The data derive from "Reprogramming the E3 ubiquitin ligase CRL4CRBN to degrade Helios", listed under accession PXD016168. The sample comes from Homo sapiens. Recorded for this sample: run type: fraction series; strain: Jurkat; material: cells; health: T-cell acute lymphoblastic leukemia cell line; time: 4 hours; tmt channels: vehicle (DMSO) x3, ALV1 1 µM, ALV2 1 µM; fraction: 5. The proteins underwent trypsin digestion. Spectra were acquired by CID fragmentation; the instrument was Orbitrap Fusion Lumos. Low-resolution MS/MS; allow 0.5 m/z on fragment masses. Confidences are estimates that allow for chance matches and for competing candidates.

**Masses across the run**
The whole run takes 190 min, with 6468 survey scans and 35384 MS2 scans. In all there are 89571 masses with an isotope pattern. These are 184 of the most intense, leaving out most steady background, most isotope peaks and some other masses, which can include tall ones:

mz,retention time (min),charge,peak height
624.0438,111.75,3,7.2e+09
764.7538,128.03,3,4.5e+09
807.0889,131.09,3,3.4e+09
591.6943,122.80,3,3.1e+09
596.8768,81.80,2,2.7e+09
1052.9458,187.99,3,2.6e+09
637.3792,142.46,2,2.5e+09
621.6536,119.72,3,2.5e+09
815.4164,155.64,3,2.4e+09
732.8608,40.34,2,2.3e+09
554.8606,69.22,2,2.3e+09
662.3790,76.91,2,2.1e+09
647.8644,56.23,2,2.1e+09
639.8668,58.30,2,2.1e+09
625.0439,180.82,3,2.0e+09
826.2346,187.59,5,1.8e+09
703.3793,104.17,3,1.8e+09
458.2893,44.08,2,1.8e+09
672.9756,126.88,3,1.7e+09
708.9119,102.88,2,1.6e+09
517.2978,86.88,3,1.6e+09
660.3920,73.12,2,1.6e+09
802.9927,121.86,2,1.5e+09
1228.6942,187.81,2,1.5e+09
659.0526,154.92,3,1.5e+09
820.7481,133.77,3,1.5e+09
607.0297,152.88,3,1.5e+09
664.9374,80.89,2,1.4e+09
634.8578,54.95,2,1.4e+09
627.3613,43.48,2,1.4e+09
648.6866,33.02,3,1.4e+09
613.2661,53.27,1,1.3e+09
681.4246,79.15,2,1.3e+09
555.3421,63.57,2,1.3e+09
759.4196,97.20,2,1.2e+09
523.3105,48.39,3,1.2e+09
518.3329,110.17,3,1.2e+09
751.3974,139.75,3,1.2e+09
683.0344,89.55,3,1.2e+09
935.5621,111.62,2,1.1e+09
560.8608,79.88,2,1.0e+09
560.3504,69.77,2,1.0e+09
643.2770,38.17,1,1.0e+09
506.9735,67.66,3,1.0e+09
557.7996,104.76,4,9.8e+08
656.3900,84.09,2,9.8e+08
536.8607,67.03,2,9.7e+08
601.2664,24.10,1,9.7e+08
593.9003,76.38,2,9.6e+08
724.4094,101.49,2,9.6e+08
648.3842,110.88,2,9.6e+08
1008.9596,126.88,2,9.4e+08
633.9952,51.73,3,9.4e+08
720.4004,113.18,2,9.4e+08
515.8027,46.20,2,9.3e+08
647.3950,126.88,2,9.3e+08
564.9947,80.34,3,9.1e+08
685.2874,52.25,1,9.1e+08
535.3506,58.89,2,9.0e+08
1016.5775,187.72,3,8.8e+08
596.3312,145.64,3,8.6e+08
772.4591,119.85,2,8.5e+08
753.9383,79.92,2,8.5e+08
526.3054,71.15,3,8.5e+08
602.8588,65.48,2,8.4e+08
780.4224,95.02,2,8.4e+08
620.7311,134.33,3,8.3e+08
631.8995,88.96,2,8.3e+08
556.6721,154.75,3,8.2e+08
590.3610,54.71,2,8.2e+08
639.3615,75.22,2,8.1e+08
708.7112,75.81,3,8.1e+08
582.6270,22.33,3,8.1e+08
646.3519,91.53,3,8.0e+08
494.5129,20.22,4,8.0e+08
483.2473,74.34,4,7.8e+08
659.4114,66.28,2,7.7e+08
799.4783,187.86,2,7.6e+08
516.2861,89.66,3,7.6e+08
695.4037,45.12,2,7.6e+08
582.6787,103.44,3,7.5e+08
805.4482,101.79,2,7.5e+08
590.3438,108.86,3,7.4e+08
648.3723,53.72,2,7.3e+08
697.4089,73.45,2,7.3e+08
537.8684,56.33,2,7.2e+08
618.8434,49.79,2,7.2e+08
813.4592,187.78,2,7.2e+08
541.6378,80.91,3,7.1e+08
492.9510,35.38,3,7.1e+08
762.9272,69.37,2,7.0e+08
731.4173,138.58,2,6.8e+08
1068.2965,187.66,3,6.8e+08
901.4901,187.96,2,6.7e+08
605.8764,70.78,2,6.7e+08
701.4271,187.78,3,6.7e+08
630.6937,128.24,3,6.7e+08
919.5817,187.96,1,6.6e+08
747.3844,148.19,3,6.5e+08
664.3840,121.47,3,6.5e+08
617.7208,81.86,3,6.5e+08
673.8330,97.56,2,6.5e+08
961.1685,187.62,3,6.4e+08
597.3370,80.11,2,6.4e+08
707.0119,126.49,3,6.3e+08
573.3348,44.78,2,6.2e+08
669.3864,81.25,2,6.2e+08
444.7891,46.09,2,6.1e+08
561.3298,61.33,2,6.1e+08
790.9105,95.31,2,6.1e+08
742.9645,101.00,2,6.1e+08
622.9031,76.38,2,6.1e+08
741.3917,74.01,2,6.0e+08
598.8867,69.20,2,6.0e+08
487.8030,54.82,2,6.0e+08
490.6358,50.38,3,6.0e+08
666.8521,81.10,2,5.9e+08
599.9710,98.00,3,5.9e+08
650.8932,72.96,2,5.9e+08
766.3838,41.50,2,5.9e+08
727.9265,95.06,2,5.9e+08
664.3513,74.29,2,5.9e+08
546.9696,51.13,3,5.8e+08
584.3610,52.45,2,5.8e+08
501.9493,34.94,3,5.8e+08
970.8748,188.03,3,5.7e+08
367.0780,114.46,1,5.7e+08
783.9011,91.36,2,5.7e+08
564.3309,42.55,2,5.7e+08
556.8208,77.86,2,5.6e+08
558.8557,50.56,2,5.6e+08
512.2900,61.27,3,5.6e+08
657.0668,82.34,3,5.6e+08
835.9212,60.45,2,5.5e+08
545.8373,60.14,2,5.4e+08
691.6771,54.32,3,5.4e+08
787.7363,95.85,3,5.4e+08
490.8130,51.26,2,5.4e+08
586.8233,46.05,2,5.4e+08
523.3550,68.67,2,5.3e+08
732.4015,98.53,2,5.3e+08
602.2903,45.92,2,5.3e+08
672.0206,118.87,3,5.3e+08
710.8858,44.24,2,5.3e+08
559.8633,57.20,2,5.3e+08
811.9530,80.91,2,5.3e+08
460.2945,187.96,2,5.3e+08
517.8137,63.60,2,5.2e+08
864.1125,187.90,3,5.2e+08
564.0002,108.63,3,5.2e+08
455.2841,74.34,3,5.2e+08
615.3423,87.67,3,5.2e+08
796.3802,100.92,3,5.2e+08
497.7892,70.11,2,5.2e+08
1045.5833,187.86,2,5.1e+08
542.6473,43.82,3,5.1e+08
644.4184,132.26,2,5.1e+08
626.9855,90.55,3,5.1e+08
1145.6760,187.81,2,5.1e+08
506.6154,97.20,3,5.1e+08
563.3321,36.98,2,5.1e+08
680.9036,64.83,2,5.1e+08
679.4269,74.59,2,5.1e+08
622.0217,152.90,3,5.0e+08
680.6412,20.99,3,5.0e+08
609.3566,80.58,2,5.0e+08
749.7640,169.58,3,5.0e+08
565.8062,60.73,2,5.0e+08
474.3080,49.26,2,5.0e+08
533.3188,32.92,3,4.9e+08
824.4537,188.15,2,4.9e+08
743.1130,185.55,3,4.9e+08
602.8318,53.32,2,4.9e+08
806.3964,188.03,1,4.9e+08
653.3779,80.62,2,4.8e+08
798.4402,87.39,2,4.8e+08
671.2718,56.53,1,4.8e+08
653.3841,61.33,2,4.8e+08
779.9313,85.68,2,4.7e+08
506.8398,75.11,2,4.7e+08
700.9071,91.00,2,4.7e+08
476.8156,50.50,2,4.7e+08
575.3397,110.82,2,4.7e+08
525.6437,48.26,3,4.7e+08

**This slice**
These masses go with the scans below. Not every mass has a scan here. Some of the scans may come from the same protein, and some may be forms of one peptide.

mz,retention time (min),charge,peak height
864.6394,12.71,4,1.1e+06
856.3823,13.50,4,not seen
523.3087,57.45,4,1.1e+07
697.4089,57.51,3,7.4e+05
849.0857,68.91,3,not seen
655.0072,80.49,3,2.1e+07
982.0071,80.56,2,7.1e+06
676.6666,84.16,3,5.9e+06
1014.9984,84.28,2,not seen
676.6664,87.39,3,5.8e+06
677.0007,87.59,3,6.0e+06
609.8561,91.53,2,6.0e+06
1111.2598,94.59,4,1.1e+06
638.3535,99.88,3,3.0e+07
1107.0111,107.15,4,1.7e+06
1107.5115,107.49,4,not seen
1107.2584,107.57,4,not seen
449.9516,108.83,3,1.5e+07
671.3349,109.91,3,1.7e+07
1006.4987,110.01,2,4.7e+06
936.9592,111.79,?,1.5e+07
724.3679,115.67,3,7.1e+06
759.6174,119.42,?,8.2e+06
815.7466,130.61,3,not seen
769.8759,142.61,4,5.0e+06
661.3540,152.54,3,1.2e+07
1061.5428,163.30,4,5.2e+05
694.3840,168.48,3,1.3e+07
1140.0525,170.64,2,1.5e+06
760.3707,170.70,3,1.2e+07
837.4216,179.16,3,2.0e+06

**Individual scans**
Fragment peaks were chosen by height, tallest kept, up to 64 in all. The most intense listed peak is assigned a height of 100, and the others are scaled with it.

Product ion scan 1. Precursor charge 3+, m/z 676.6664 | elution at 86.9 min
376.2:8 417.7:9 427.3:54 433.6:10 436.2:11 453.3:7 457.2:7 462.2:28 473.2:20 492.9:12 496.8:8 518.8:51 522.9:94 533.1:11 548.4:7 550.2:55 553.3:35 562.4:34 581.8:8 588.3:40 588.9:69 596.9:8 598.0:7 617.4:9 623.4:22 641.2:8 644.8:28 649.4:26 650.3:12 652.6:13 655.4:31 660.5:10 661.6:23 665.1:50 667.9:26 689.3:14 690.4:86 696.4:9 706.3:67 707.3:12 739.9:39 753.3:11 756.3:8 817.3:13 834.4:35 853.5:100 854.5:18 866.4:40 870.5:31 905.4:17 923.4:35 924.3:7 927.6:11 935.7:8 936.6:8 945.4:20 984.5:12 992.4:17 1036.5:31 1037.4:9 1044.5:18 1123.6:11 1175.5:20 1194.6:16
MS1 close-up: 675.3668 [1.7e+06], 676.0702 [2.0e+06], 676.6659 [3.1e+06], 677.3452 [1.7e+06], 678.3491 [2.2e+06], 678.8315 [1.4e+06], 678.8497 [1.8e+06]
Explained peaks: y3 = 436.2 | y4 = 550.2 | y5 = 649.4 | y6 = 706.3 | y7 = 834.4 | y7^2 = 417.7 | y8 = 905.4 | y8^2 = 453.3 | y9 = 992.4 | y9^2 = 496.8 | y10^2 = 553.3 | y11^2 = 581.8 | b4 = 696.4 | b5 = 753.3 | b6 = 866.4 | b7 = 923.4 | b8 = 1036.5 | b8^2 = 518.8 | b9 = 1123.6 | b9^2 = 562.4 | b10 = 1194.6 | b12^2 = 690.4 | b13^2 = 739.9 | b15^2 = 870.5 | b16^2 = 927.6 | y6-NH3 = 689.3 | y7-NH3 = 817.3 | b10-H2O^2 = 588.9 | y5 13C = 650.3 | y6 13C = 707.3 | b7 13C = 924.3 | b8 13C = 1037.4
Putative peptide: [TMT6plex]-DGYMGIGLSAQGVNM[Oxidation]NR
How sure: very high

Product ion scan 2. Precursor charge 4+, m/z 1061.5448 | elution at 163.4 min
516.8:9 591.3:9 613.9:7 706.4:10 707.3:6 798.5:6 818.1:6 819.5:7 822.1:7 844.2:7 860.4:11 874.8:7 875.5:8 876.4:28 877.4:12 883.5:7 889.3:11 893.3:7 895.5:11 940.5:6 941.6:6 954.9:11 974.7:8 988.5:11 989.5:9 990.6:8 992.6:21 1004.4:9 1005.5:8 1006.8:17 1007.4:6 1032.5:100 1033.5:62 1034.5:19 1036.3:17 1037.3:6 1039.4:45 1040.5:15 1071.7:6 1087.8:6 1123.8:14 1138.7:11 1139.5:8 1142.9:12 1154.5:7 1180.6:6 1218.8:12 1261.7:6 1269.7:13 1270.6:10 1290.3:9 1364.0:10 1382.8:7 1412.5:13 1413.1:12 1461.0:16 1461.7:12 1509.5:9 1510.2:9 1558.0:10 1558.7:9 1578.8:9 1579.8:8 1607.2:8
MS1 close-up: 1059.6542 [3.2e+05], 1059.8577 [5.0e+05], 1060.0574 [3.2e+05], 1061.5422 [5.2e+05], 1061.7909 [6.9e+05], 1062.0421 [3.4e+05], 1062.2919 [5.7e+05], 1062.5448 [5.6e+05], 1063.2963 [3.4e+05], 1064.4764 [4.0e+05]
Explained peaks: y3 = 591.3 | y4 = 706.4 | y5 = 819.5 | y6 = 876.4 | y7 = 1039.4 | y8 = 1138.7 | y9 = 1269.7 | y10 = 1382.8 | y12 = 1578.8 | y23^2 = 1364.0 | y24^2 = 1412.5 | y25^2 = 1461.0 | y26^2 = 1509.5 | y26^3 = 1006.8 | y27^2 = 1558.0 | b6 = 895.5 | b7 = 1032.5 | b7^2 = 516.8 | b9^2 = 613.9 | b22^3 = 860.4 | b23^3 = 889.3 | y4 13C = 707.3 | b7 13C = 1033.5 | y7 13C = 1040.5 | y8 13C = 1139.5 | y9 13C = 1270.6 | y12 13C = 1579.8
Putative peptide: [TMT6plex]-YGPQYGHPPPPPPPPEYGPHADSPVLMVYGLDQSK[TMT6plex]
How sure: very high

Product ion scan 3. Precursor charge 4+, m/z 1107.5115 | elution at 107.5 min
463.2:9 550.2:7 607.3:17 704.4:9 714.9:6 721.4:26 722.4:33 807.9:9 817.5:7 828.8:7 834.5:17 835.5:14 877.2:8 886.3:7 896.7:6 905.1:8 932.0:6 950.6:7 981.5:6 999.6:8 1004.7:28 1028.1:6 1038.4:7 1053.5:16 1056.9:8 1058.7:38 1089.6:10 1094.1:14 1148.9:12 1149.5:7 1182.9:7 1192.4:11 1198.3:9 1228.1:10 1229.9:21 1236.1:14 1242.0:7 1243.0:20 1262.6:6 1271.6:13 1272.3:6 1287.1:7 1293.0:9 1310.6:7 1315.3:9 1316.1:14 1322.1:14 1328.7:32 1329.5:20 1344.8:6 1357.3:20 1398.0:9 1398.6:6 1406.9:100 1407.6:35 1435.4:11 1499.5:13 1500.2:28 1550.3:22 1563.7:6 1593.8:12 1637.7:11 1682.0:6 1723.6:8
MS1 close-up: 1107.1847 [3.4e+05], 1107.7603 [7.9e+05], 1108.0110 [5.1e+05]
Explained peaks: y2 = 463.2 | y4 = 607.3 | y5 = 721.4 | y6 = 834.5 | y7 = 981.5 | y12^2 = 714.9 | y14^2 = 807.9 | b12 = 1563.7 | b19^2 = 1228.1 | b20^2 = 1271.6 | b21^2 = 1328.7 | b22^2 = 1357.3 | b23^2 = 1406.9 | b24^2 = 1435.4 | b26^2 = 1550.3 | b27^2 = 1593.8 | b28^2 = 1637.7 | b30^2 = 1723.6 | y5-NH3 = 704.4 | y6-NH3 = 817.5 | y11-NH3 = 1310.6 | b20-H2O^2 = 1262.6
Putative peptide: [TMT6plex]-SQQVNNFTSNDVDMETDHYSNGVGETSSN[Deamidated]GFLNGSSK[TMT6plex] isolated at M+1
How sure: low
Alternative assignments: [TMT6plex]-SQQVNNFTSNDVDMETDHYSNGVGETSSNGFLNGSSK[TMT6plex] isolated at M+2, very low; [TMT6plex]-SQQVNNFTSNDVDMETDHYSN[Deamidated]GVGETSSNGFLNGSSK[TMT6plex] isolated at M+1, very low; [TMT6plex]-SQQVNNFTSNDVDMETDHYSNGVGETSSNGFLN[Deamidated]GSSK[TMT6plex] isolated at M+1, very low

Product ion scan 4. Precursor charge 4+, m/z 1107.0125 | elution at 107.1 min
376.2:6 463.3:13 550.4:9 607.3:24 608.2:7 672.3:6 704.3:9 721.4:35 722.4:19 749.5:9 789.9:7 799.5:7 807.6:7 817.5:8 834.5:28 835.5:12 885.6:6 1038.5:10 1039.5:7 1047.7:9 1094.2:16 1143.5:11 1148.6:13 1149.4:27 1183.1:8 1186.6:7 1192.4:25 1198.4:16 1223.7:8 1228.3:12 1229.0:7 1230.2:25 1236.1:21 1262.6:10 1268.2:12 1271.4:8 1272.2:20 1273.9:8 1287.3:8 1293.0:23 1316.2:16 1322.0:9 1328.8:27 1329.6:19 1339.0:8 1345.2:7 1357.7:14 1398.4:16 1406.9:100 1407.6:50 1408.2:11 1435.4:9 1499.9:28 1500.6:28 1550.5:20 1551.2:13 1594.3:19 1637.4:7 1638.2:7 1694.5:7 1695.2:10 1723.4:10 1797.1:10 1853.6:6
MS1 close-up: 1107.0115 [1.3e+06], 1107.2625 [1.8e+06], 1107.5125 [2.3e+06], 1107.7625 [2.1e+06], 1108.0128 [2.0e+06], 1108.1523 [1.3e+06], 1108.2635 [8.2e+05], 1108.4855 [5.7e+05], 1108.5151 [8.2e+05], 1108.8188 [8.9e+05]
Explained peaks: y1 = 376.2 | y2 = 463.3 | y3 = 550.4 | y4 = 607.3 | y5 = 721.4 | y6 = 834.5 | y8 = 1038.5 | y14^2 = 807.6 | y16^2 = 885.6 | b4 = 672.3 | b7 = 1047.7 | b8 = 1148.6 | b19^2 = 1228.3 | b20^2 = 1271.4 | b21^2 = 1328.8 | b23^2 = 1406.9 | b24^2 = 1435.4 | b25^2 = 1499.9 | b26^2 = 1550.5 | b28^2 = 1637.4 | b29^2 = 1694.5 | y5-NH3 = 704.3 | y6-NH3 = 817.5 | b20-H2O^2 = 1262.6 | y4 13C = 608.2 | y5 13C = 722.4 | y6 13C = 835.5 | y8 13C = 1039.5
Putative peptide: [TMT6plex]-SQQVNNFTSNDVDMETDHYSNGVGETSSNGFLNGSSK[TMT6plex]
How sure: very high

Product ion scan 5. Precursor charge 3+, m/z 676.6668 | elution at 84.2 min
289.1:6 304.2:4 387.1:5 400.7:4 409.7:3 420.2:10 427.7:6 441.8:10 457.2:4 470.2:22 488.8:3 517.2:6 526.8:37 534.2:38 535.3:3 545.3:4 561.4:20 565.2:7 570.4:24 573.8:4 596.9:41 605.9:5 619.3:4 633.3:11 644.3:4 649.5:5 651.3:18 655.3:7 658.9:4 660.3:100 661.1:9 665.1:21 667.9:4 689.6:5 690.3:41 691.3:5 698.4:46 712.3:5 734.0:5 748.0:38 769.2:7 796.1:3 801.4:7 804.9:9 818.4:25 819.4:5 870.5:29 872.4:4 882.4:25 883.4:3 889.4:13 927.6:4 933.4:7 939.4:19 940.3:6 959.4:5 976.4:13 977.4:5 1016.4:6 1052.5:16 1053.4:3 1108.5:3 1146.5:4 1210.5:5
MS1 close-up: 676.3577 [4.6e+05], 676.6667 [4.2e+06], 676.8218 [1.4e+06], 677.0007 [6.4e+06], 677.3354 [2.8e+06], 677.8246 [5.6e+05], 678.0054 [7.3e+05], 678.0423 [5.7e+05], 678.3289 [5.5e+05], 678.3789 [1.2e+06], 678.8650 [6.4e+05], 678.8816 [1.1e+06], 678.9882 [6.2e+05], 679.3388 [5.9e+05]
Explained peaks: y2 = 289.1 | y3 = 420.2 | y4 = 534.2 | y5 = 633.3 | y6 = 690.3 | y7 = 818.4 | y7^2 = 409.7 | y8 = 889.4 | y9 = 976.4 | y9^2 = 488.8 | y10^2 = 545.3 | y11 = 1146.5 | y11^2 = 573.8 | y13^2 = 658.9 | b4 = 712.3 | b5 = 769.2 | b6 = 882.4 | b6^2 = 441.8 | b7 = 939.4 | b7^2 = 470.2 | b8 = 1052.5 | b8^2 = 526.8 | b9^2 = 570.4 | b10 = 1210.5 | b10^2 = 605.9 | b12^2 = 698.4 | b13^2 = 748.0 | b15^2 = 870.5 | b16^2 = 927.6 | y4-NH3 = 517.2 | y7-NH3 = 801.4 | y9-NH3 = 959.4 | b9-H2O^2 = 561.4 | b10-H2O^2 = 596.9 | b14^2 or y15-H2O^2 = 804.9 | y4 13C = 535.3 | y6 13C = 691.3 | y7 13C = 819.4 | b6 13C = 883.4 | b7 13C = 940.3 | y9 13C = 977.4 | b8 13C = 1053.4
Putative peptide: [TMT6plex]-DGYM[Oxidation]GIGLSAQGVNMNR
How sure: very high

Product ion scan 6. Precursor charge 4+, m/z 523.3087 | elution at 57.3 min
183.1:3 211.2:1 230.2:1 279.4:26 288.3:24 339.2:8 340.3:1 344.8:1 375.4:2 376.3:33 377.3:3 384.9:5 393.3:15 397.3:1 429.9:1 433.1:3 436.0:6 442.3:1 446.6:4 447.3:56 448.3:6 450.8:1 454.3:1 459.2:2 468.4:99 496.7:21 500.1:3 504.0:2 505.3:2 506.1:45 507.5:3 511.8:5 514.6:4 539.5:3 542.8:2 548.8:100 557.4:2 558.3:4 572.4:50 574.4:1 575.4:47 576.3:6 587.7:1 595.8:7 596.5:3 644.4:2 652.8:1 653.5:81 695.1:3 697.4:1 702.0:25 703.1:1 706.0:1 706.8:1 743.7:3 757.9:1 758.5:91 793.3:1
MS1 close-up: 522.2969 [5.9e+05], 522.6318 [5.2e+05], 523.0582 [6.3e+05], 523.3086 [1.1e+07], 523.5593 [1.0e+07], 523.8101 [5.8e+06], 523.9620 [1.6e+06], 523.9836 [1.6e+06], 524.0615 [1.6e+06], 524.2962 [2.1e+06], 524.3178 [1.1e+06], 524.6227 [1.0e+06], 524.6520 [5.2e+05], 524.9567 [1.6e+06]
Explained peaks: y1 = 376.3 | y2 = 447.3 | y3 = 575.4 | y3^2 = 288.3 | y5^2 = 393.3 | y7^2 = 507.5 | b3 = 596.5 | b8^2 = 539.5 | b9^2 = 595.8 | b10^2 = 653.5 | b11^2 = 702.0 | b12^2 = 758.5 | b12^3 = 506.1 | b13^3 = 548.8 | b14^3 = 572.4 | y3-NH3 = 558.3 | b6^2 or b11^3 = 468.4 | y1 13C = 377.3 | y2 13C = 448.3 | y3 13C = 576.3
Putative peptide: [TMT6plex]-RPLHDSAALDPLQAK[TMT6plex]
How sure: very high

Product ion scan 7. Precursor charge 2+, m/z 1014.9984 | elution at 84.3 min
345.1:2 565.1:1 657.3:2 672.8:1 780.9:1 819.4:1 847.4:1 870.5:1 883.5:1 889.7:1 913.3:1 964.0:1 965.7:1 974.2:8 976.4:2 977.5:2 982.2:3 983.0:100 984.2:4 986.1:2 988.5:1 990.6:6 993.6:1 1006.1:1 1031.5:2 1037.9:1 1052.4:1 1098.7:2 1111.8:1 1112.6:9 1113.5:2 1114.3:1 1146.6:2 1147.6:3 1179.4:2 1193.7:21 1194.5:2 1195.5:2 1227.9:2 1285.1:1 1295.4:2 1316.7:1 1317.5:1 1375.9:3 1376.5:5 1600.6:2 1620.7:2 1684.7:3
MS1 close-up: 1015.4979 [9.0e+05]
Explained peaks: y11 = 1146.6 | b10-NH3 = 1193.7 | b10-NH3 13C = 1194.5
Putative peptide: [TMT6plex]-DGYM[Oxidation]GIGLSAQGVNMNR isolated at M+1
How sure: moderate

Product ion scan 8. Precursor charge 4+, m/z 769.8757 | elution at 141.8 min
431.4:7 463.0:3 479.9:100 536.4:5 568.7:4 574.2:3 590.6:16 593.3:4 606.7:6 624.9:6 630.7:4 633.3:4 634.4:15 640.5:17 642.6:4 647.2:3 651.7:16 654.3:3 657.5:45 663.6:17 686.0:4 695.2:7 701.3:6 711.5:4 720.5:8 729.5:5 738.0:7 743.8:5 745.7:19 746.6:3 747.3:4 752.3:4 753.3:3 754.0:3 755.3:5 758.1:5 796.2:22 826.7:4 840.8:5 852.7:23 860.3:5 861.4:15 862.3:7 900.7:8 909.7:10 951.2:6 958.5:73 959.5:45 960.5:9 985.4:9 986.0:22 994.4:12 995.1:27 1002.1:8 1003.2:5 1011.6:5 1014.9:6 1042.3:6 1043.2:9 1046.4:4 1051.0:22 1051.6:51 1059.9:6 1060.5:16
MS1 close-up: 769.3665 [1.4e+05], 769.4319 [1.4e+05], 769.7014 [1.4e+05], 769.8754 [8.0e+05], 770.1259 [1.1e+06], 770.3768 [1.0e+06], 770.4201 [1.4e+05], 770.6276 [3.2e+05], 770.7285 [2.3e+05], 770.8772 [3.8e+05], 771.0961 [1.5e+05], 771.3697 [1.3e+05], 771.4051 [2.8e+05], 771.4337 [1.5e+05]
Explained peaks: y5 = 633.3 | y7 = 861.4 | y8 = 958.5 | y8^2 = 479.9 | b3 = 593.3 | b7 = 1011.6 | b12^2 = 796.2 | b13^2 = 852.7 | b14^2 = 909.7 | b9-H3PO4^2 = 590.6 | b17-H2O^2 = 1051.0 | p-H3PO4^4 = 745.7 | y7 13C = 862.3 | y8 13C = 959.5
Putative peptide: [TMT6plex]-LSYPPHSVS[Phospho]PTDINTSLPPMSSFHR
How sure: high

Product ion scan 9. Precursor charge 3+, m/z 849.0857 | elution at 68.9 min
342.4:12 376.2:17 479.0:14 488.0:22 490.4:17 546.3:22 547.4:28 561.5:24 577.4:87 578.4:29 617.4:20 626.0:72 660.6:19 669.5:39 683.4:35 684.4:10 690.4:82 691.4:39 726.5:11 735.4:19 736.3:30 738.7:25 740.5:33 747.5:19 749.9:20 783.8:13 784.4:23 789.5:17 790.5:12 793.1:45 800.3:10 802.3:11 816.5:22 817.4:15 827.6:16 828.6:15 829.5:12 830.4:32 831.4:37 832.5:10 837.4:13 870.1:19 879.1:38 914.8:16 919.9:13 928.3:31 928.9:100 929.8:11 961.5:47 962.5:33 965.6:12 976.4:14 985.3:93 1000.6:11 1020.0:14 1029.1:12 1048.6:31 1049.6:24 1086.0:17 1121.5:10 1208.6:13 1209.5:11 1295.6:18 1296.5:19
Explained peaks: y1 = 376.2 | y2 = 490.4 | y3 = 577.4 | y4 = 690.4 | y5 = 789.5 | y7 = 961.5 | y8 = 1048.6 | y9 = 1208.6 | y10 = 1295.6 | y16^2 = 1000.6 | b4 = 546.3 | b5 = 683.4 | b5^2 = 342.4 | b6 = 830.4 | b8^2 = 488.0 | b9^2 = 561.5 | b10^2 = 626.0 | b11^2 = 669.5 | b13^2 = 793.1 | b15^2 = 879.1 | b16^2 = 928.9 | b17^2 = 985.3 | b12-H2O^2 = 740.5 | b13-H2O^2 = 783.8 | b15-H2O^2 = 870.1 | y3 13C = 578.4 | b5 13C = 684.4 | y4 13C = 691.4 | y7 13C = 962.5 | y8 13C = 1049.6 | y9 13C = 1209.5 | y10 13C = 1296.5
Putative peptide: [TMT6plex]-GSTAHFSGFESC[Carbamidomethyl]SN[Deamidated]GVISNK[TMT6plex]
How sure: high

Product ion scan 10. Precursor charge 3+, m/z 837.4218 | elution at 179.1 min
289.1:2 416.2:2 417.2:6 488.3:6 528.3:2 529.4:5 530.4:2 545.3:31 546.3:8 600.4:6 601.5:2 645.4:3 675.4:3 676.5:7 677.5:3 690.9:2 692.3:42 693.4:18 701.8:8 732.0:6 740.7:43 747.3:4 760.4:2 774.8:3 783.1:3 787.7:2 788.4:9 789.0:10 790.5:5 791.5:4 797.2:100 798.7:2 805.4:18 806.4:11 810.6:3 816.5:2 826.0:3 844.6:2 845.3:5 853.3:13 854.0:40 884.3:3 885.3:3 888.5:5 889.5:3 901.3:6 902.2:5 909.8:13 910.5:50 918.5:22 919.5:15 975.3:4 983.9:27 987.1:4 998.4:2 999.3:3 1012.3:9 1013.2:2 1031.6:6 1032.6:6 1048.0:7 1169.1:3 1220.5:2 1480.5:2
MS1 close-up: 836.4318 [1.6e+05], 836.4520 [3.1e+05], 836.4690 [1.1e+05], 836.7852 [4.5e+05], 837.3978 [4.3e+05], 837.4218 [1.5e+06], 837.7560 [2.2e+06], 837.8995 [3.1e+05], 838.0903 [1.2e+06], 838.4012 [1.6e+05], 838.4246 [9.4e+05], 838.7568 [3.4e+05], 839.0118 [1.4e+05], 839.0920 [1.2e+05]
Explained peaks: y2 = 289.1 | y3 = 417.2 | y4 = 488.3 | y5 = 545.3 | y6 = 692.3 | y7 = 805.4 | y8 = 918.5 | y9 = 1031.6 | b1 = 416.2 | b2 = 529.4 | b3 = 600.4 | b4 = 760.4 | b5 = 888.5 | b9^2 = 676.5 | b10^2 = 740.7 | b11^2 = 797.2 | b12^2 = 853.3 | b13^2 = 910.5 | b14^2 = 983.9 | b15^2 = 1012.3 | y5-NH3 = 528.3 | y6-NH3 = 675.4 | b8-NH3 = 1220.5 | y5 13C = 546.3 | b3 13C = 601.5 | y6 13C = 693.4 | y7 13C = 806.4 | b5 13C = 889.5 | y8 13C = 919.5
Putative peptide: [TMT6plex]-WLAC[Carbamidomethyl]QSM[Oxidation]DNQILIFGAQNR
How sure: very high

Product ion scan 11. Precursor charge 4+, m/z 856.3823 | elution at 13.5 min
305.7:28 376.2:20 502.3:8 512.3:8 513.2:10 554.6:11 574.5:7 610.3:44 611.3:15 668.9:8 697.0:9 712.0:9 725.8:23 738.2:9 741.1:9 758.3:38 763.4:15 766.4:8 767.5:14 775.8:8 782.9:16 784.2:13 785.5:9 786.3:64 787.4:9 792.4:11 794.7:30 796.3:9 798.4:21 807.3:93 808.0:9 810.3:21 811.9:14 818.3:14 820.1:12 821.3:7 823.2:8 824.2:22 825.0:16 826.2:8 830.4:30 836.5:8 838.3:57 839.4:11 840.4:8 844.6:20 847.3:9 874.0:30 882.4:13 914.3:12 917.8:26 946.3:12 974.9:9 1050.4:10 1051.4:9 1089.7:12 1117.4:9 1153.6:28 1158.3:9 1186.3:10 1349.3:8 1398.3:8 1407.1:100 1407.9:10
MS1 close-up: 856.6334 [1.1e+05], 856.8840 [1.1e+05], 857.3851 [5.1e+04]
Explained peaks: y1 = 376.2 | y2 = 513.2 | y3 = 610.3 | y3^2 = 305.7 | y6^2 = 502.3 | y7 = 1117.4 | y15^2 = 830.4 | y26^2 = 1158.3 | b6 = 786.3 | b7 = 914.3 | b9^2 = 554.6 | b13^2 = 668.9 | b15^2 = 725.8 | b17^2 = 782.9 | b18^2 = 818.3 | b19^2 = 847.3 | b20^2 = 882.4 | b21^2 = 917.8 | b22^2 = 946.3 | b23^2 = 974.9 | b28^2 = 1153.6 | b32^2 = 1407.1 | y5-NH3 = 823.2 | a6 = 758.3 | b19-H2O^2 or b19-NH3^2 = 838.3 | y3 13C = 611.3 | b6 13C = 787.4
Putative peptide: [TMT6plex]-TDN[Ammonia-loss]AGDQHGGGGGGGGGAGAAGGGGGGENYDDPHK[TMT6plex]
How sure: moderate

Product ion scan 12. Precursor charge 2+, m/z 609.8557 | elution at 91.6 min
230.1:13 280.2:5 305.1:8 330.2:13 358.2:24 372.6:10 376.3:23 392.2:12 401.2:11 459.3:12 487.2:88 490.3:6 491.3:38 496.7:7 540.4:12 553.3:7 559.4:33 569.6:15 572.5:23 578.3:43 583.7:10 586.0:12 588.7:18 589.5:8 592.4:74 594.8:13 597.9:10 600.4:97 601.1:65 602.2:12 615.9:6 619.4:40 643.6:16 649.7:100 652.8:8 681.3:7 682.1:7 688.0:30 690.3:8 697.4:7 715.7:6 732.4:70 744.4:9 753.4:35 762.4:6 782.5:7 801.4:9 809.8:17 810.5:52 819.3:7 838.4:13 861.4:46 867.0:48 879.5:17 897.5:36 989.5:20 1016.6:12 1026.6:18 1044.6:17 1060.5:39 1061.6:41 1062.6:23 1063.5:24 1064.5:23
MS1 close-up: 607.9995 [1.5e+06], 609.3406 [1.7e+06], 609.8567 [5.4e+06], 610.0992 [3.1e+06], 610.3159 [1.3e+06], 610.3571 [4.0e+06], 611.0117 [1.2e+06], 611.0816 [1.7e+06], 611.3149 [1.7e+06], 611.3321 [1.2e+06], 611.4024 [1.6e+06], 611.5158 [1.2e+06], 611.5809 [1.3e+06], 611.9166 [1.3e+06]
Explained peaks: y5 = 619.4 | y6 = 732.4 | y7 = 861.4 | b1 = 358.2 | b2 = 487.2 | b3 = 600.4 | b4 = 697.4 | b5 = 810.5 | b6 = 897.5 | b7 = 1044.6 | y2-NH3 = 305.1 | y3-NH3 = 392.2 | b6-H2O = 879.5 | b7-H2O = 1026.6 | a1 = 330.2 | a2 = 459.3 | a5 = 782.5 | a7 = 1016.6 | p-H2O^2 = 601.1
Putative peptide: [TMT6plex]-QELPLSFR
How sure: very high

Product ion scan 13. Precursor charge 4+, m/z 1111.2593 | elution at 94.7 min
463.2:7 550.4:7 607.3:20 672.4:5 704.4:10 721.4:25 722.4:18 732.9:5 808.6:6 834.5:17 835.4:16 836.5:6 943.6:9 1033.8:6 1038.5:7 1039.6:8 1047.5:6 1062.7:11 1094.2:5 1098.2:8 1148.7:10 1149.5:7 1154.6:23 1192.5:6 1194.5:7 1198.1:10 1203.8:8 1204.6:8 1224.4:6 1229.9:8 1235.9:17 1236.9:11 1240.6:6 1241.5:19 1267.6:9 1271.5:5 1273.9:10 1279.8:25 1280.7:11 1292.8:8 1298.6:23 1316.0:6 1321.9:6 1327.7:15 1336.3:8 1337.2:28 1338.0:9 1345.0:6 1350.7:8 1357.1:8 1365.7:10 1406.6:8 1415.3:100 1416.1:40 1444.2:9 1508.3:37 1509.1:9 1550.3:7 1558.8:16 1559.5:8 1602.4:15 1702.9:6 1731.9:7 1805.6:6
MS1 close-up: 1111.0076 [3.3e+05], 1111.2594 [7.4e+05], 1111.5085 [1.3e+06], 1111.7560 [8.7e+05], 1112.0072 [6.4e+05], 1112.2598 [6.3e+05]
Compared with scan 4, this peptide measures about 16.99 Da heavier. Shared peaks include that scan's b7, b8, y2, y3, y4, y5, y6 and y8. Shifted by that mass, divided by the ion's charge: that scan's b20^2 to 1279.8, b21^2 to 1337.2, b23^2 to 1415.3, b25^2 to 1508.3, b26^2 to 1558.8.
Explained peaks: y2 = 463.2 | y3 = 550.4 | y4 = 607.3 | y5 = 721.4 | y6 = 834.5 | y8 = 1038.5 | b4 = 672.4 | b7 = 1047.5 | b8 = 1148.7 | b18^2 = 1154.6 | b20^2 = 1279.8 | b21^2 = 1337.2 | b22^2 = 1365.7 | b23^2 = 1415.3 | b25^2 = 1508.3 | b26^2 = 1558.8 | b27^2 = 1602.4 | b29^2 = 1702.9 | y5-NH3 = 704.4 | b8 13C = 1149.5
Putative peptide: [TMT6plex]-SQQVNNFTSNDVDM[Oxidation]ETDHYSN[Deamidated]GVGETSSNGFLNGSSK[TMT6plex]
How sure: moderate
Alternative assignments: [TMT6plex]-SQQVNNFTSNDVDM[Oxidation]ETDHYSNGVGETSSN[Deamidated]GFLNGSSK[TMT6plex], very low; [TMT6plex]-SQQVNNFTSN[Deamidated]DVDM[Oxidation]ETDHYSNGVGETSSNGFLNGSSK[TMT6plex], very low

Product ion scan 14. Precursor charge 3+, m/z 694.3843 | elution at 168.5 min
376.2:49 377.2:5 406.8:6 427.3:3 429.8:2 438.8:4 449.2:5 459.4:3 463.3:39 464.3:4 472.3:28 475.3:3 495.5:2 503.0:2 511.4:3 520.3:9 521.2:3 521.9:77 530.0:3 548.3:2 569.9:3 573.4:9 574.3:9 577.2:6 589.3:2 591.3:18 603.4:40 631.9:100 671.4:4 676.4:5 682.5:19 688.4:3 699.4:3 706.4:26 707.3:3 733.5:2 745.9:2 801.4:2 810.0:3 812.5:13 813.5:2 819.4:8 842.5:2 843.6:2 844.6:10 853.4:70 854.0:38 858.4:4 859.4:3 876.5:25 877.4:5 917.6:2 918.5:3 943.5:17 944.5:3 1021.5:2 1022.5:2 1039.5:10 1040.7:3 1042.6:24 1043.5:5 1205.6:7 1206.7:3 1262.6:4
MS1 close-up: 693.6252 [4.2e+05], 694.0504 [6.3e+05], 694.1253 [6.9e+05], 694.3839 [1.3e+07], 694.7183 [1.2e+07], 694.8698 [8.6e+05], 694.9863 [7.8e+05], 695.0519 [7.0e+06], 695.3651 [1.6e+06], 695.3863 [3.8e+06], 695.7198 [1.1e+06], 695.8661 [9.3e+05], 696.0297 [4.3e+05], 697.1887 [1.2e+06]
Compared with scan 2, the neutral mass is about 2162.02 Da lighter. The peaks in common include that scan's y3, y4, y5, y6 and y7.
Explained peaks: y1 = 376.2 | y2 = 463.3 | y3 = 591.3 | y4 = 706.4 | y5 = 819.4 | y6 = 876.5 | y6^2 = 438.8 | y7 = 1039.5 | y7^2 = 520.3 | y8^2 = 569.9 | b5 = 699.4 | b6 = 812.5 | b7 = 943.5 | b7^2 = 472.3 | b8 = 1042.6 | b8^2 = 521.9 | b9 = 1205.6 | b9^2 = 603.4 | b10 = 1262.6 | b10^2 = 631.9 | b12^2 = 745.9 | b13^2 = 810.0 | b14^2 = 853.4 | y6-H2O = 858.4 | y7-H2O = 1021.5 | b14-H2O^2 = 844.6 | a3 = 475.3 | a5 = 671.4 | y1 13C = 377.2 | y2 13C = 464.3 | y4 13C = 707.3 | b6 13C = 813.5 | y6 13C = 877.4 | b7 13C = 944.5 | b8 13C = 1043.5 | b9 13C = 1206.7
Putative peptide: [TMT6plex]-ADSPVLMVYGLDQSK[TMT6plex]
How sure: very high

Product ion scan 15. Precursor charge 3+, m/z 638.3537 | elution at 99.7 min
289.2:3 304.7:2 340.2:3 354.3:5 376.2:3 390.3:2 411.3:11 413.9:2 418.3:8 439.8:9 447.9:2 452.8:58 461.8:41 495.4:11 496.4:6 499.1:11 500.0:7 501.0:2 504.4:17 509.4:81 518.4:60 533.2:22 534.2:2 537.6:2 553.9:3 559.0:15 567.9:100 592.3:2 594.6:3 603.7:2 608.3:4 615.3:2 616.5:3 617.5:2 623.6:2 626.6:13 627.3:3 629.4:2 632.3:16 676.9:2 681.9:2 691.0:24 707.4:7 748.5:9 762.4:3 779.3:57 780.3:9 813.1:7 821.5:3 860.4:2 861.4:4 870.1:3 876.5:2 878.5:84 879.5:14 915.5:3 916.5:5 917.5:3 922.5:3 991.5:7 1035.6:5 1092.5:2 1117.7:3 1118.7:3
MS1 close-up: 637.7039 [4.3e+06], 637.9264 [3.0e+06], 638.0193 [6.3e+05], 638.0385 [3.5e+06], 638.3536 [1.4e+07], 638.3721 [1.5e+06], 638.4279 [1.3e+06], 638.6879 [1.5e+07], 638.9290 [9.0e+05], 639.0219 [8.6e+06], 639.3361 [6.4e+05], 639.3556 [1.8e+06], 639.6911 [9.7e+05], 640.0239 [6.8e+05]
Explained peaks: y2 = 289.2 | y3 = 418.3 | y4 = 533.2 | y5 = 632.3 | y6 = 779.3 | y7 = 878.5 | y7^2 = 439.8 | y8 = 991.5 | y9 = 1092.5 | y10^2 = 603.7 | b4 = 608.3 | b4^2 = 304.7 | b5 = 707.4 | b6 = 821.5 | b6^2 = 411.3 | b7 = 922.5 | b7^2 = 461.8 | b8 = 1035.6 | b8^2 = 518.4 | b9^2 = 567.9 | b11^2 = 691.0 | b12^2 = 748.5 | b13^2 = 813.1 | b14^2 = 870.1 | y5-NH3 = 615.3 | y6-NH3 = 762.4 | y7-H2O = 860.4 | b7-H2O^2 = 452.8 | b9-NH3 = 1117.7 | b9-H2O^2 = 559.0 | a3 = 509.4 | y4 13C = 534.2 | y6 13C = 780.3 | y7 13C = 879.5
Putative peptide: [TMT6plex]-HLGAVNTIVFVDENR
How sure: very high

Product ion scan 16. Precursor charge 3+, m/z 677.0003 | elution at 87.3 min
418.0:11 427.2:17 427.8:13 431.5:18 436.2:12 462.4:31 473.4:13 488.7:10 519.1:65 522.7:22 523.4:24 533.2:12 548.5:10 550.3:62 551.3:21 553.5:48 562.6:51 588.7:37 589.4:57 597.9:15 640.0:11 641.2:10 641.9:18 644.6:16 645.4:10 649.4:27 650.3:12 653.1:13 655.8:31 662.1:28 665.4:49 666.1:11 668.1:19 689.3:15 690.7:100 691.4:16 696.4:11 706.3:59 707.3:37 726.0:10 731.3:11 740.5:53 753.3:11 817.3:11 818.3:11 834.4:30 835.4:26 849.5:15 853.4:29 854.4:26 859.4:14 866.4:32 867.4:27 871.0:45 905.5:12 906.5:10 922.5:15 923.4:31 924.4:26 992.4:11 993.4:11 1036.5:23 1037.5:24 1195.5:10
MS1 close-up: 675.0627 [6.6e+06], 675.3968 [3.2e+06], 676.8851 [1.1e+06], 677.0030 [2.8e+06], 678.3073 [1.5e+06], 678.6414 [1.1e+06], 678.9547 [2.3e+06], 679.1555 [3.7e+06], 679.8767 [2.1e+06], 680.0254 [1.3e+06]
Explained peaks: y3 = 436.2 | y4 = 550.3 | y5 = 649.4 | y6 = 706.3 | y7 = 834.4 | y9 = 992.4 | y10^2 = 553.5 | b4 = 696.4 | b5 = 753.3 | b6 = 866.4 | b7 = 923.4 | b8 = 1036.5 | b8^2 = 519.1 | b9^2 = 562.6 | b10^2 = 597.9 | b11^2 = 662.1 | b12^2 = 690.7 | y6-NH3 = 689.3 | y7-NH3 = 817.3 | y8 or b7-H2O = 905.5 | y4 13C = 551.3 | y5 13C = 650.3
Putative peptide: [TMT6plex]-DGYMGIGLSAQGVNM[Oxidation]NR isolated at M+1
How sure: high

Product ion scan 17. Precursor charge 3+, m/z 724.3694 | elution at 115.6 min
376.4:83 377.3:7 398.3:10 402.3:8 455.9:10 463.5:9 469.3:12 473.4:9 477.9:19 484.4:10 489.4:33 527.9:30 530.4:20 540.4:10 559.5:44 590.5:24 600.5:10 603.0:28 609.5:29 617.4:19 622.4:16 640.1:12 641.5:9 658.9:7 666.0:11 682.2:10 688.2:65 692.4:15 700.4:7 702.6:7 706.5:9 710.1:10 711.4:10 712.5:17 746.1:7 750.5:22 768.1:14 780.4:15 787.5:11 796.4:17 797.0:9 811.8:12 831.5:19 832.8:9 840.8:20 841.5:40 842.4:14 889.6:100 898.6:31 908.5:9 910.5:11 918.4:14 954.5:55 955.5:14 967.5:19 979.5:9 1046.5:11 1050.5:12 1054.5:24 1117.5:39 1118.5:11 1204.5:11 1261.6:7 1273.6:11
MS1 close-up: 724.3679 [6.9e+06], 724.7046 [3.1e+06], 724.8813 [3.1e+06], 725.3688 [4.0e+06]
Explained peaks: y1 = 376.4 | y2 = 489.4 | y3 = 590.5 | y4 = 750.5 | y5 = 910.5 | y5^2 = 455.9 | y6 = 967.5 | y7 = 1054.5 | y7^2 = 527.9 | y8^2 = 609.5 | y9^2 = 666.0 | y12^2 = 787.5 | b7 = 841.5 | b8 = 954.5 | b8^2 = 477.9 | b9 = 1117.5 | b9^2 = 559.5 | b10 = 1204.5 | b10^2 = 603.0 | b11 = 1261.6 | b12^2 = 711.4 | b15^2 = 898.6 | b11-H2O^2 = 622.4 | b12-H2O^2 = 702.6 | b15-H2O^2 = 889.6 | a3 = 473.4 | y1 13C = 377.3 | b7 13C = 842.4 | b8 13C = 955.5 | b9 13C = 1118.5
Putative peptide: [TMT6plex]-ASLN[Ammonia-loss]GADIYSGC[Carbamidomethyl]C[Carbamidomethyl]TLK[TMT6plex]
How sure: moderate

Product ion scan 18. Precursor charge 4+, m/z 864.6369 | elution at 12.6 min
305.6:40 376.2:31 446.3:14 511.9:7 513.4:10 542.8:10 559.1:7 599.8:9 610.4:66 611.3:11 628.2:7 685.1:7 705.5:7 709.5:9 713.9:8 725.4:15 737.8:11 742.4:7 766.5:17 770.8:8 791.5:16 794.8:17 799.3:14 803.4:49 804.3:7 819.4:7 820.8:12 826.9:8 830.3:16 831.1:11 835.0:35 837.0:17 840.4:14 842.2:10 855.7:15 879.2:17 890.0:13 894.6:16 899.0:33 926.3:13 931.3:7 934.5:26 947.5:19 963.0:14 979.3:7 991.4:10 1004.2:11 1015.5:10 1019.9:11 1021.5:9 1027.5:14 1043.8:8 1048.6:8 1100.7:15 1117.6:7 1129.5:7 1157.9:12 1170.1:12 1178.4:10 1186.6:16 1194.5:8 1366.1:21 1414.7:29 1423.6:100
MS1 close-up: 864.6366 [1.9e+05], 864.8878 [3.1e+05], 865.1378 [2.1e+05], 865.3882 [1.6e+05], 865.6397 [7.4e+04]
Explained peaks: y1 = 376.2 | y2 = 513.4 | y3 = 610.4 | y3^2 = 305.6 | y4 = 725.4 | y5 = 840.4 | y7 = 1117.6 | y12^2 = 737.8 | y14^2 = 794.8 | y17^2 = 894.6 | y21^2 = 1015.5 | y22^2 = 1043.8 | y25^2 = 1129.5 | y26^2 = 1157.9 | y27^2 = 1186.6 | y33^3 = 1004.2 | b2 = 446.3 | b6 = 803.4 | b7 = 931.3 | b8^2 = 542.8 | b10^2 = 599.8 | b11^2 = 628.2 | b13^2 = 685.1 | b14^2 = 713.9 | b15^2 = 742.4 | b16^2 = 770.8 | b17^2 = 799.3 | b18^2 = 835.0 | b20^2 = 899.0 | b21^2 = 934.5 | b22^2 = 963.0 | b23^2 = 991.4 | b24^2 = 1019.9 | b25^2 = 1048.6 | b28^2 = 1170.1 | b31^2 = 1366.1 | b32^2 = 1423.6 | b34^3 = 1027.5 | b20-H2O^2 = 890.0 | b32-H2O^2 = 1414.7 | y11^2 or y23-H2O^3 = 709.5 | y13^2 or y26-H2O^3 = 766.5 | y3 13C = 611.3 | b6 13C = 804.3
Putative peptide: [TMT6plex]-TDNAGDQH[Oxidation]GGGGGGGGGAGAAGGGGGGENYDDPHK[TMT6plex]
How sure: low

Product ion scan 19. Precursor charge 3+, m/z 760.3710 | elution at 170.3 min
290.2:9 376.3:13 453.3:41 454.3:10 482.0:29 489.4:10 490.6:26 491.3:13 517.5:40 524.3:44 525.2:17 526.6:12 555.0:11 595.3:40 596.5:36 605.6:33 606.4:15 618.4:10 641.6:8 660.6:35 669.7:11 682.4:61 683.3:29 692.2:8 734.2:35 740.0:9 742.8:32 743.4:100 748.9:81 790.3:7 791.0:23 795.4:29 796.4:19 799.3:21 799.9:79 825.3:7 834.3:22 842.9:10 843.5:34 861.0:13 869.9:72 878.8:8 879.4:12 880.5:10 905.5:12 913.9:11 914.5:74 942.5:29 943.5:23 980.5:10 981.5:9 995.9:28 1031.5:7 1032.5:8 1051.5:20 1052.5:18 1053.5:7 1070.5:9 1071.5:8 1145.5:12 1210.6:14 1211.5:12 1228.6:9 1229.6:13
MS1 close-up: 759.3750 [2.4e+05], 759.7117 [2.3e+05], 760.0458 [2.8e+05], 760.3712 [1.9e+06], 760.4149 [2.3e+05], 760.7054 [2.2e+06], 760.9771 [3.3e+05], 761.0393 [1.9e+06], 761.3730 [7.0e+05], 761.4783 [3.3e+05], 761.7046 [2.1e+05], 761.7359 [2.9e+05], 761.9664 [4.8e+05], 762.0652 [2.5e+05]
Explained peaks: y2 = 290.2 | y3 = 453.3 | y4 = 524.3 | y5 = 595.3 | y6 = 682.4 | y7 = 795.4 | y8 = 942.5 | y9 = 1070.5 | y11 = 1228.6 | b3 = 618.4 | b5 = 879.4 | b6 = 980.5 | b7 = 1051.5 | b9^2 = 605.6 | b10^2 = 669.7 | b11^2 = 742.8 | b12^2 = 799.3 | b13^2 = 842.9 | b14^2 = 878.8 | b15^2 = 913.9 | y12-H2O^2 = 641.6 | b10-H2O^2 = 660.6 | b12-H2O^2 = 790.3 | y3 13C = 454.3 | y4 13C = 525.2 | y6 13C = 683.3 | y7 13C = 796.4
Putative peptide: [TMT6plex]-DIC[Carbamidomethyl]FNTAGTQFLSAAYDR
How sure: very high

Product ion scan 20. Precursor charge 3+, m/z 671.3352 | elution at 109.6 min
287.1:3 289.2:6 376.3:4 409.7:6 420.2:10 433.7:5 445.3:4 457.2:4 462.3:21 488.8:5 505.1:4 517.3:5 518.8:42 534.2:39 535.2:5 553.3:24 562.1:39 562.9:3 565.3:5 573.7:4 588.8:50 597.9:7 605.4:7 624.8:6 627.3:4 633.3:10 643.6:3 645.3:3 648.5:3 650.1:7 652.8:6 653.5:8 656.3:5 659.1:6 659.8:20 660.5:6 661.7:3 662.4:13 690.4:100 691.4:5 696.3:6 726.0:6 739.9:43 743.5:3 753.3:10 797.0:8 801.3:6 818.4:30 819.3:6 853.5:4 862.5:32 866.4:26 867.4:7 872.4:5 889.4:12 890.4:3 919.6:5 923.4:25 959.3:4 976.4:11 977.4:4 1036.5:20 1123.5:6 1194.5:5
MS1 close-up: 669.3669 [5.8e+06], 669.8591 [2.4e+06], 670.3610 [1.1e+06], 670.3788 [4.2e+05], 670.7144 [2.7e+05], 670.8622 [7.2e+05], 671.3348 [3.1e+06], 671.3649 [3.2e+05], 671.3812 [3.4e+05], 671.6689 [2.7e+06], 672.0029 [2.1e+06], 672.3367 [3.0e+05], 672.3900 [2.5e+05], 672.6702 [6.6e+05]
Compared with scan 1, this peptide measures about 15.99 Da lighter. The peaks in common include scan 1's b6, b7, b8, b8^2, b9, b9^2, b10 and b13^2. Shifted by that mass, divided by the ion's charge: scan 1's b15^2 to 862.5, b16^2 to 919.6, y3 to 420.2, y4 to 534.2, y5 to 633.3.
Explained peaks: y2 = 289.2 | y3 = 420.2 | y4 = 534.2 | y5 = 633.3 | y7 = 818.4 | y7^2 = 409.7 | y8 = 889.4 | y8^2 = 445.3 | y9 = 976.4 | y9^2 = 488.8 | y11^2 = 573.7 | b3 = 565.3 | b4 = 696.3 | b5 = 753.3 | b6 = 866.4 | b7 = 923.4 | b7^2 = 462.3 | b8 = 1036.5 | b8^2 = 518.8 | b9 = 1123.5 | b9^2 = 562.1 | b10 = 1194.5 | b10^2 = 597.9 | b13^2 = 739.9 | b15^2 = 862.5 | b16^2 = 919.6 | y4-NH3 = 517.3 | y7-NH3 = 801.3 | y8-NH3 = 872.4 | b9-H2O^2 = 553.3 | b10-H2O^2 = 588.8 | y6 or b12^2 = 690.4 | b14^2 or y15-H2O^2 = 797.0 | y4 13C = 535.2 | y7 13C = 819.3 | b6 13C = 867.4 | y8 13C = 890.4 | y9 13C = 977.4
Putative peptide: [TMT6plex]-DGYMGIGLSAQGVNMNR
How sure: very high

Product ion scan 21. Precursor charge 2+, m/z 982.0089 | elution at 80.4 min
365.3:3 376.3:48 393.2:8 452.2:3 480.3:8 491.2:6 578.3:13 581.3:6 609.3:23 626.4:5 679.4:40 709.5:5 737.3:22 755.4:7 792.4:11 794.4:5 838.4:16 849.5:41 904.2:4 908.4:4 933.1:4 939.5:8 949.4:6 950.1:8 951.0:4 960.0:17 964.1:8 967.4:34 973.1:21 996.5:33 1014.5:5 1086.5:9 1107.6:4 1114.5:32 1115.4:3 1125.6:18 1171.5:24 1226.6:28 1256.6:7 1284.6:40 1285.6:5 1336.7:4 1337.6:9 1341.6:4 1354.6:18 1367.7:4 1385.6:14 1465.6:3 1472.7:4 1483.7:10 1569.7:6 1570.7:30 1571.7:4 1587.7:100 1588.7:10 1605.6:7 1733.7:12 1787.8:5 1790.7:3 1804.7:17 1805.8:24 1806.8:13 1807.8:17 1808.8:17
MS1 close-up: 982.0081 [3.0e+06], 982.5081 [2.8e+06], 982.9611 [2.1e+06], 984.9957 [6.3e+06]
Explained peaks: y1 = 376.3 | y2 = 491.2 | y3 = 578.3 | y4 = 679.4 | y5 = 792.4 | y6 = 849.5 | y7 = 996.5 | y8 = 1125.6 | y9 = 1226.6 | y10 = 1354.6 | y11 = 1483.7 | y12 = 1570.7 | b1 = 393.2 | b2 = 480.3 | b3 = 609.3 | b4 = 737.3 | b5 = 838.4 | b6 = 967.4 | b7 = 1114.5 | b8 = 1171.5 | b9 = 1284.6 | b10 = 1385.6 | b11 = 1472.7 | b12 = 1587.7 | y8-H2O = 1107.6 | y10-H2O = 1336.7 | y10-NH3 = 1337.6 | y11-H2O = 1465.6 | b6-H2O = 949.4 | b10-H2O = 1367.7 | b12-H2O = 1569.7 | a1 = 365.3 | a2 = 452.2 | a3 = 581.3 | a4 = 709.5 | a6 = 939.5 | a7 = 1086.5 | a9 = 1256.6 | p-H2O^2 = 973.1 | b7 13C = 1115.4 | b9 13C = 1285.6 | y12 13C = 1571.7 | b12 13C = 1588.7
Putative peptide: [TMT6plex]-YSEQTEFGITSDK[TMT6plex]
How sure: very high

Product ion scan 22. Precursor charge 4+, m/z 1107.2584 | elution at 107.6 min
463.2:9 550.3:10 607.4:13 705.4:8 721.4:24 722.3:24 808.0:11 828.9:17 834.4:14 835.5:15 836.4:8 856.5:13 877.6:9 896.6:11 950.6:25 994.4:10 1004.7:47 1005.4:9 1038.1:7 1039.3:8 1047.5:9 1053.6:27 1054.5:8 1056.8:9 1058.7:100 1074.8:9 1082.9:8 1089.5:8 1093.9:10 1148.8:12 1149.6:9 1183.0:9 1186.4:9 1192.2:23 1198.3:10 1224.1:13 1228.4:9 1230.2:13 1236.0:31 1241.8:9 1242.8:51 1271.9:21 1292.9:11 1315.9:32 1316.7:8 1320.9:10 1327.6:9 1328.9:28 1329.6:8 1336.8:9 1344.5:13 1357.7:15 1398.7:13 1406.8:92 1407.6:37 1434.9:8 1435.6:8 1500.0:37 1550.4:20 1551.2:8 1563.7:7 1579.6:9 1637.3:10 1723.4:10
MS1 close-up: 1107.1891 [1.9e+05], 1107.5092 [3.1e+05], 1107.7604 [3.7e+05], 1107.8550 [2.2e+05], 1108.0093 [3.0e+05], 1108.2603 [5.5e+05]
Compared with scan 4, this peptide measures about 0.98 Da heavier. Recurring here: scan 4's b23^2, b25^2, b26^2, b28^2, y2, y3, y4 and y14^2.
Explained peaks: y2 = 463.2 | y3 = 550.3 | y4 = 607.4 | y5 = 722.3 | y6 = 835.5 | y11 = 1327.6 | y14^2 = 808.0 | y29^3 = 1093.9 | b7 = 1047.5 | b8 = 1148.8 | b12 = 1563.7 | b19^2 = 1228.4 | b20^2 = 1271.9 | b21^2 = 1328.9 | b23^2 = 1406.8 | b25^2 = 1500.0 | b26^2 = 1550.4 | b28^2 = 1637.3 | y5-NH3 = 705.4 | y6 13C = 836.4
Putative peptide: [TMT6plex]-SQQVNNFTSNDVDMETDHYSNGVGETSSNGFLN[Deamidated]GSSK[TMT6plex]
How sure: low
Alternative assignments: [TMT6plex]-SQQVNNFTSNDVDMETDHYSNGVGETSSN[Deamidated]GFLNGSSK[TMT6plex], very low; [TMT6plex]-SQQVNNFTSNDVDMETDHYSN[Deamidated]GVGETSSNGFLNGSSK[TMT6plex], very low

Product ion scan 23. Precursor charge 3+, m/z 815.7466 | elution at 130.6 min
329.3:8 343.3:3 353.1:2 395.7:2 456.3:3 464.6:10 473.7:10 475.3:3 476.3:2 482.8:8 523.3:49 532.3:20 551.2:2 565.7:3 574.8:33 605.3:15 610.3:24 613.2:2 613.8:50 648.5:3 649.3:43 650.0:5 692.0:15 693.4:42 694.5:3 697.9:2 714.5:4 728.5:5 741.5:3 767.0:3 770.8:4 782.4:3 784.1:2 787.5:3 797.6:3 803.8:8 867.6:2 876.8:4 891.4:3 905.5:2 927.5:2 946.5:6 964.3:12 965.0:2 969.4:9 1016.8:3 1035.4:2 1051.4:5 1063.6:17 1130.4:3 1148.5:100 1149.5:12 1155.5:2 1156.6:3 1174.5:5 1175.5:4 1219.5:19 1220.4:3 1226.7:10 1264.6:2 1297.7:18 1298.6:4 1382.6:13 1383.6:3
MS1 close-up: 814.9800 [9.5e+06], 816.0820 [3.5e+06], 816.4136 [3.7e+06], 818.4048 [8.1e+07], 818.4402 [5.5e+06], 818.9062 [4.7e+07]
Explained peaks: y4 = 551.2 | y8 = 964.3 | y9 = 1051.4 | y10 = 1148.5 | y10^2 = 574.8 | y11 = 1219.5 | y11^2 = 610.3 | y12 = 1382.6 | y12^2 = 692.0 | y16^2 = 876.8 | b1 = 329.3 | b3 = 523.3 | b5 = 693.4 | b9 = 1063.6 | b9^2 = 532.3 | b10 = 1226.7 | b10^2 = 613.8 | b11 = 1297.7 | b11^2 = 649.3 | y10-H2O = 1130.4 | y10-H2O^2 = 565.7 | b10-H2O^2 or b10-NH3^2 = 605.3 | b5 13C = 694.5 | y10 13C = 1149.5 | y11 13C = 1220.4 | b11 13C = 1298.6 | y12 13C = 1383.6
Putative peptide: [TMT6plex]-VPPGLPSSVYAPSPNSDDFNR
How sure: very high

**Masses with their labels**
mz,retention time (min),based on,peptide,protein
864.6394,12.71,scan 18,[TMT6plex]-TDNAGDQH[Oxidation]GGGGGGGGGAGAAGGGGGGENYDDPHK[TMT6plex] (uncertain),"HNRNPL, if the peptide is right"
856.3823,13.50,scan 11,[TMT6plex]-TDN[Ammonia-loss]AGDQHGGGGGGGGGAGAAGGGGGGENYDDPHK[TMT6plex] (uncertain),"HNRNPL, if the peptide is right"
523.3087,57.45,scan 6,[TMT6plex]-RPLHDSAALDPLQAK[TMT6plex],TCF12
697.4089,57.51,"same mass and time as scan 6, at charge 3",[TMT6plex]-RPLHDSAALDPLQAK[TMT6plex],TCF12
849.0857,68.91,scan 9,[TMT6plex]-GSTAHFSGFESC[Carbamidomethyl]SN[Deamidated]GVISNK[TMT6plex],RANBP9
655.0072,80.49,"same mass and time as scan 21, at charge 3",[TMT6plex]-YSEQTEFGITSDK[TMT6plex],IKBKB
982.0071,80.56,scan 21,[TMT6plex]-YSEQTEFGITSDK[TMT6plex],IKBKB
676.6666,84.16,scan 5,[TMT6plex]-DGYM[Oxidation]GIGLSAQGVNMNR,RANBP9 (or a close relative)
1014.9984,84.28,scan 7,[TMT6plex]-DGYM[Oxidation]GIGLSAQGVNMNR isolated at M+1 (uncertain),"RANBP9 (or a close relative), if the peptide is right"
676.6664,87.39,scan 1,[TMT6plex]-DGYMGIGLSAQGVNM[Oxidation]NR,RANBP9 (or a close relative)
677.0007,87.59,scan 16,[TMT6plex]-DGYMGIGLSAQGVNM[Oxidation]NR isolated at M+1,RANBP9 (or a close relative)
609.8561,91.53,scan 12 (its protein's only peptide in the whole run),[TMT6plex]-QELPLSFR,C4orf33 (rests on one peptide)
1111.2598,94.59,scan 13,[TMT6plex]-SQQVNNFTSNDVDM[Oxidation]ETDHYSN[Deamidated]GVGETSSNGFLNGSSK[TMT6plex] (site uncertain),RANBP9
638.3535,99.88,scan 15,[TMT6plex]-HLGAVNTIVFVDENR,CDC40
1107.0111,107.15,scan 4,[TMT6plex]-SQQVNNFTSNDVDMETDHYSNGVGETSSNGFLNGSSK[TMT6plex],RANBP9
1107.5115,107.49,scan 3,[TMT6plex]-SQQVNNFTSNDVDMETDHYSNGVGETSSN[Deamidated]GFLNGSSK[TMT6plex] isolated at M+1 (uncertain),RANBP9
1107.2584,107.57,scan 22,[TMT6plex]-SQQVNNFTSNDVDMETDHYSNGVGETSSNGFLN[Deamidated]GSSK[TMT6plex] (site uncertain),RANBP9
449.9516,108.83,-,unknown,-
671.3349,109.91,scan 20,[TMT6plex]-DGYMGIGLSAQGVNMNR,RANBP9 (or a close relative)
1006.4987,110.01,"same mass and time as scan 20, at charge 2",[TMT6plex]-DGYMGIGLSAQGVNMNR,RANBP9 (or a close relative)
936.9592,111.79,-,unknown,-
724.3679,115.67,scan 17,[TMT6plex]-ASLN[Ammonia-loss]GADIYSGC[Carbamidomethyl]C[Carbamidomethyl]TLK[TMT6plex] (uncertain),"HNRNPL, if the peptide is right"
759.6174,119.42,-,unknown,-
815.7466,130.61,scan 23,[TMT6plex]-VPPGLPSSVYAPSPNSDDFNR,TCF12
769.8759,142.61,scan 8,[TMT6plex]-LSYPPHSVS[Phospho]PTDINTSLPPMSSFHR,TCF12
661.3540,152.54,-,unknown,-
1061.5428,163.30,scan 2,[TMT6plex]-YGPQYGHPPPPPPPPEYGPHADSPVLMVYGLDQSK[TMT6plex],HNRNPL
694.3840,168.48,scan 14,[TMT6plex]-ADSPVLMVYGLDQSK[TMT6plex],HNRNPL
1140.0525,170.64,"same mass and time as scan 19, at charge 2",[TMT6plex]-DIC[Carbamidomethyl]FNTAGTQFLSAAYDR,CDC40
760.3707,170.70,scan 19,[TMT6plex]-DIC[Carbamidomethyl]FNTAGTQFLSAAYDR,CDC40
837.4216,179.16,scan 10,[TMT6plex]-WLAC[Carbamidomethyl]QSM[Oxidation]DNQILIFGAQNR,CDC40

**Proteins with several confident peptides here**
- Scans 1, 3, 4, 5, 9, 13, 16, 20 and 22: 3 peptides of Ran-binding protein 9 (RANBP9, Q96S59). These scans cover residues 227-243, 502-521 and 550-586 of its 729 residues. 1 of the peptides could also come from a close relative. Scan 7 may belong here too.
- Scans 2 and 14: 2 peptides of Heterogeneous nuclear ribonucleoprotein L (HNRNPL, P14866). These scans cover residues 359-393 of its 589 residues. Scans 11, 17 and 18 may belong here too.
- Scans 6, 8 and 23: 3 peptides of Transcription factor 12 (TCF12, Q99081). These scans cover residues 167-181, 186-206 and 275-299 of its 682 residues.
- Scans 10, 15 and 19: 3 peptides of Pre-mRNA-processing factor 17 (CDC40, O60508). These scans cover residues 337-354, 417-431 and 475-493 of its 579 residues.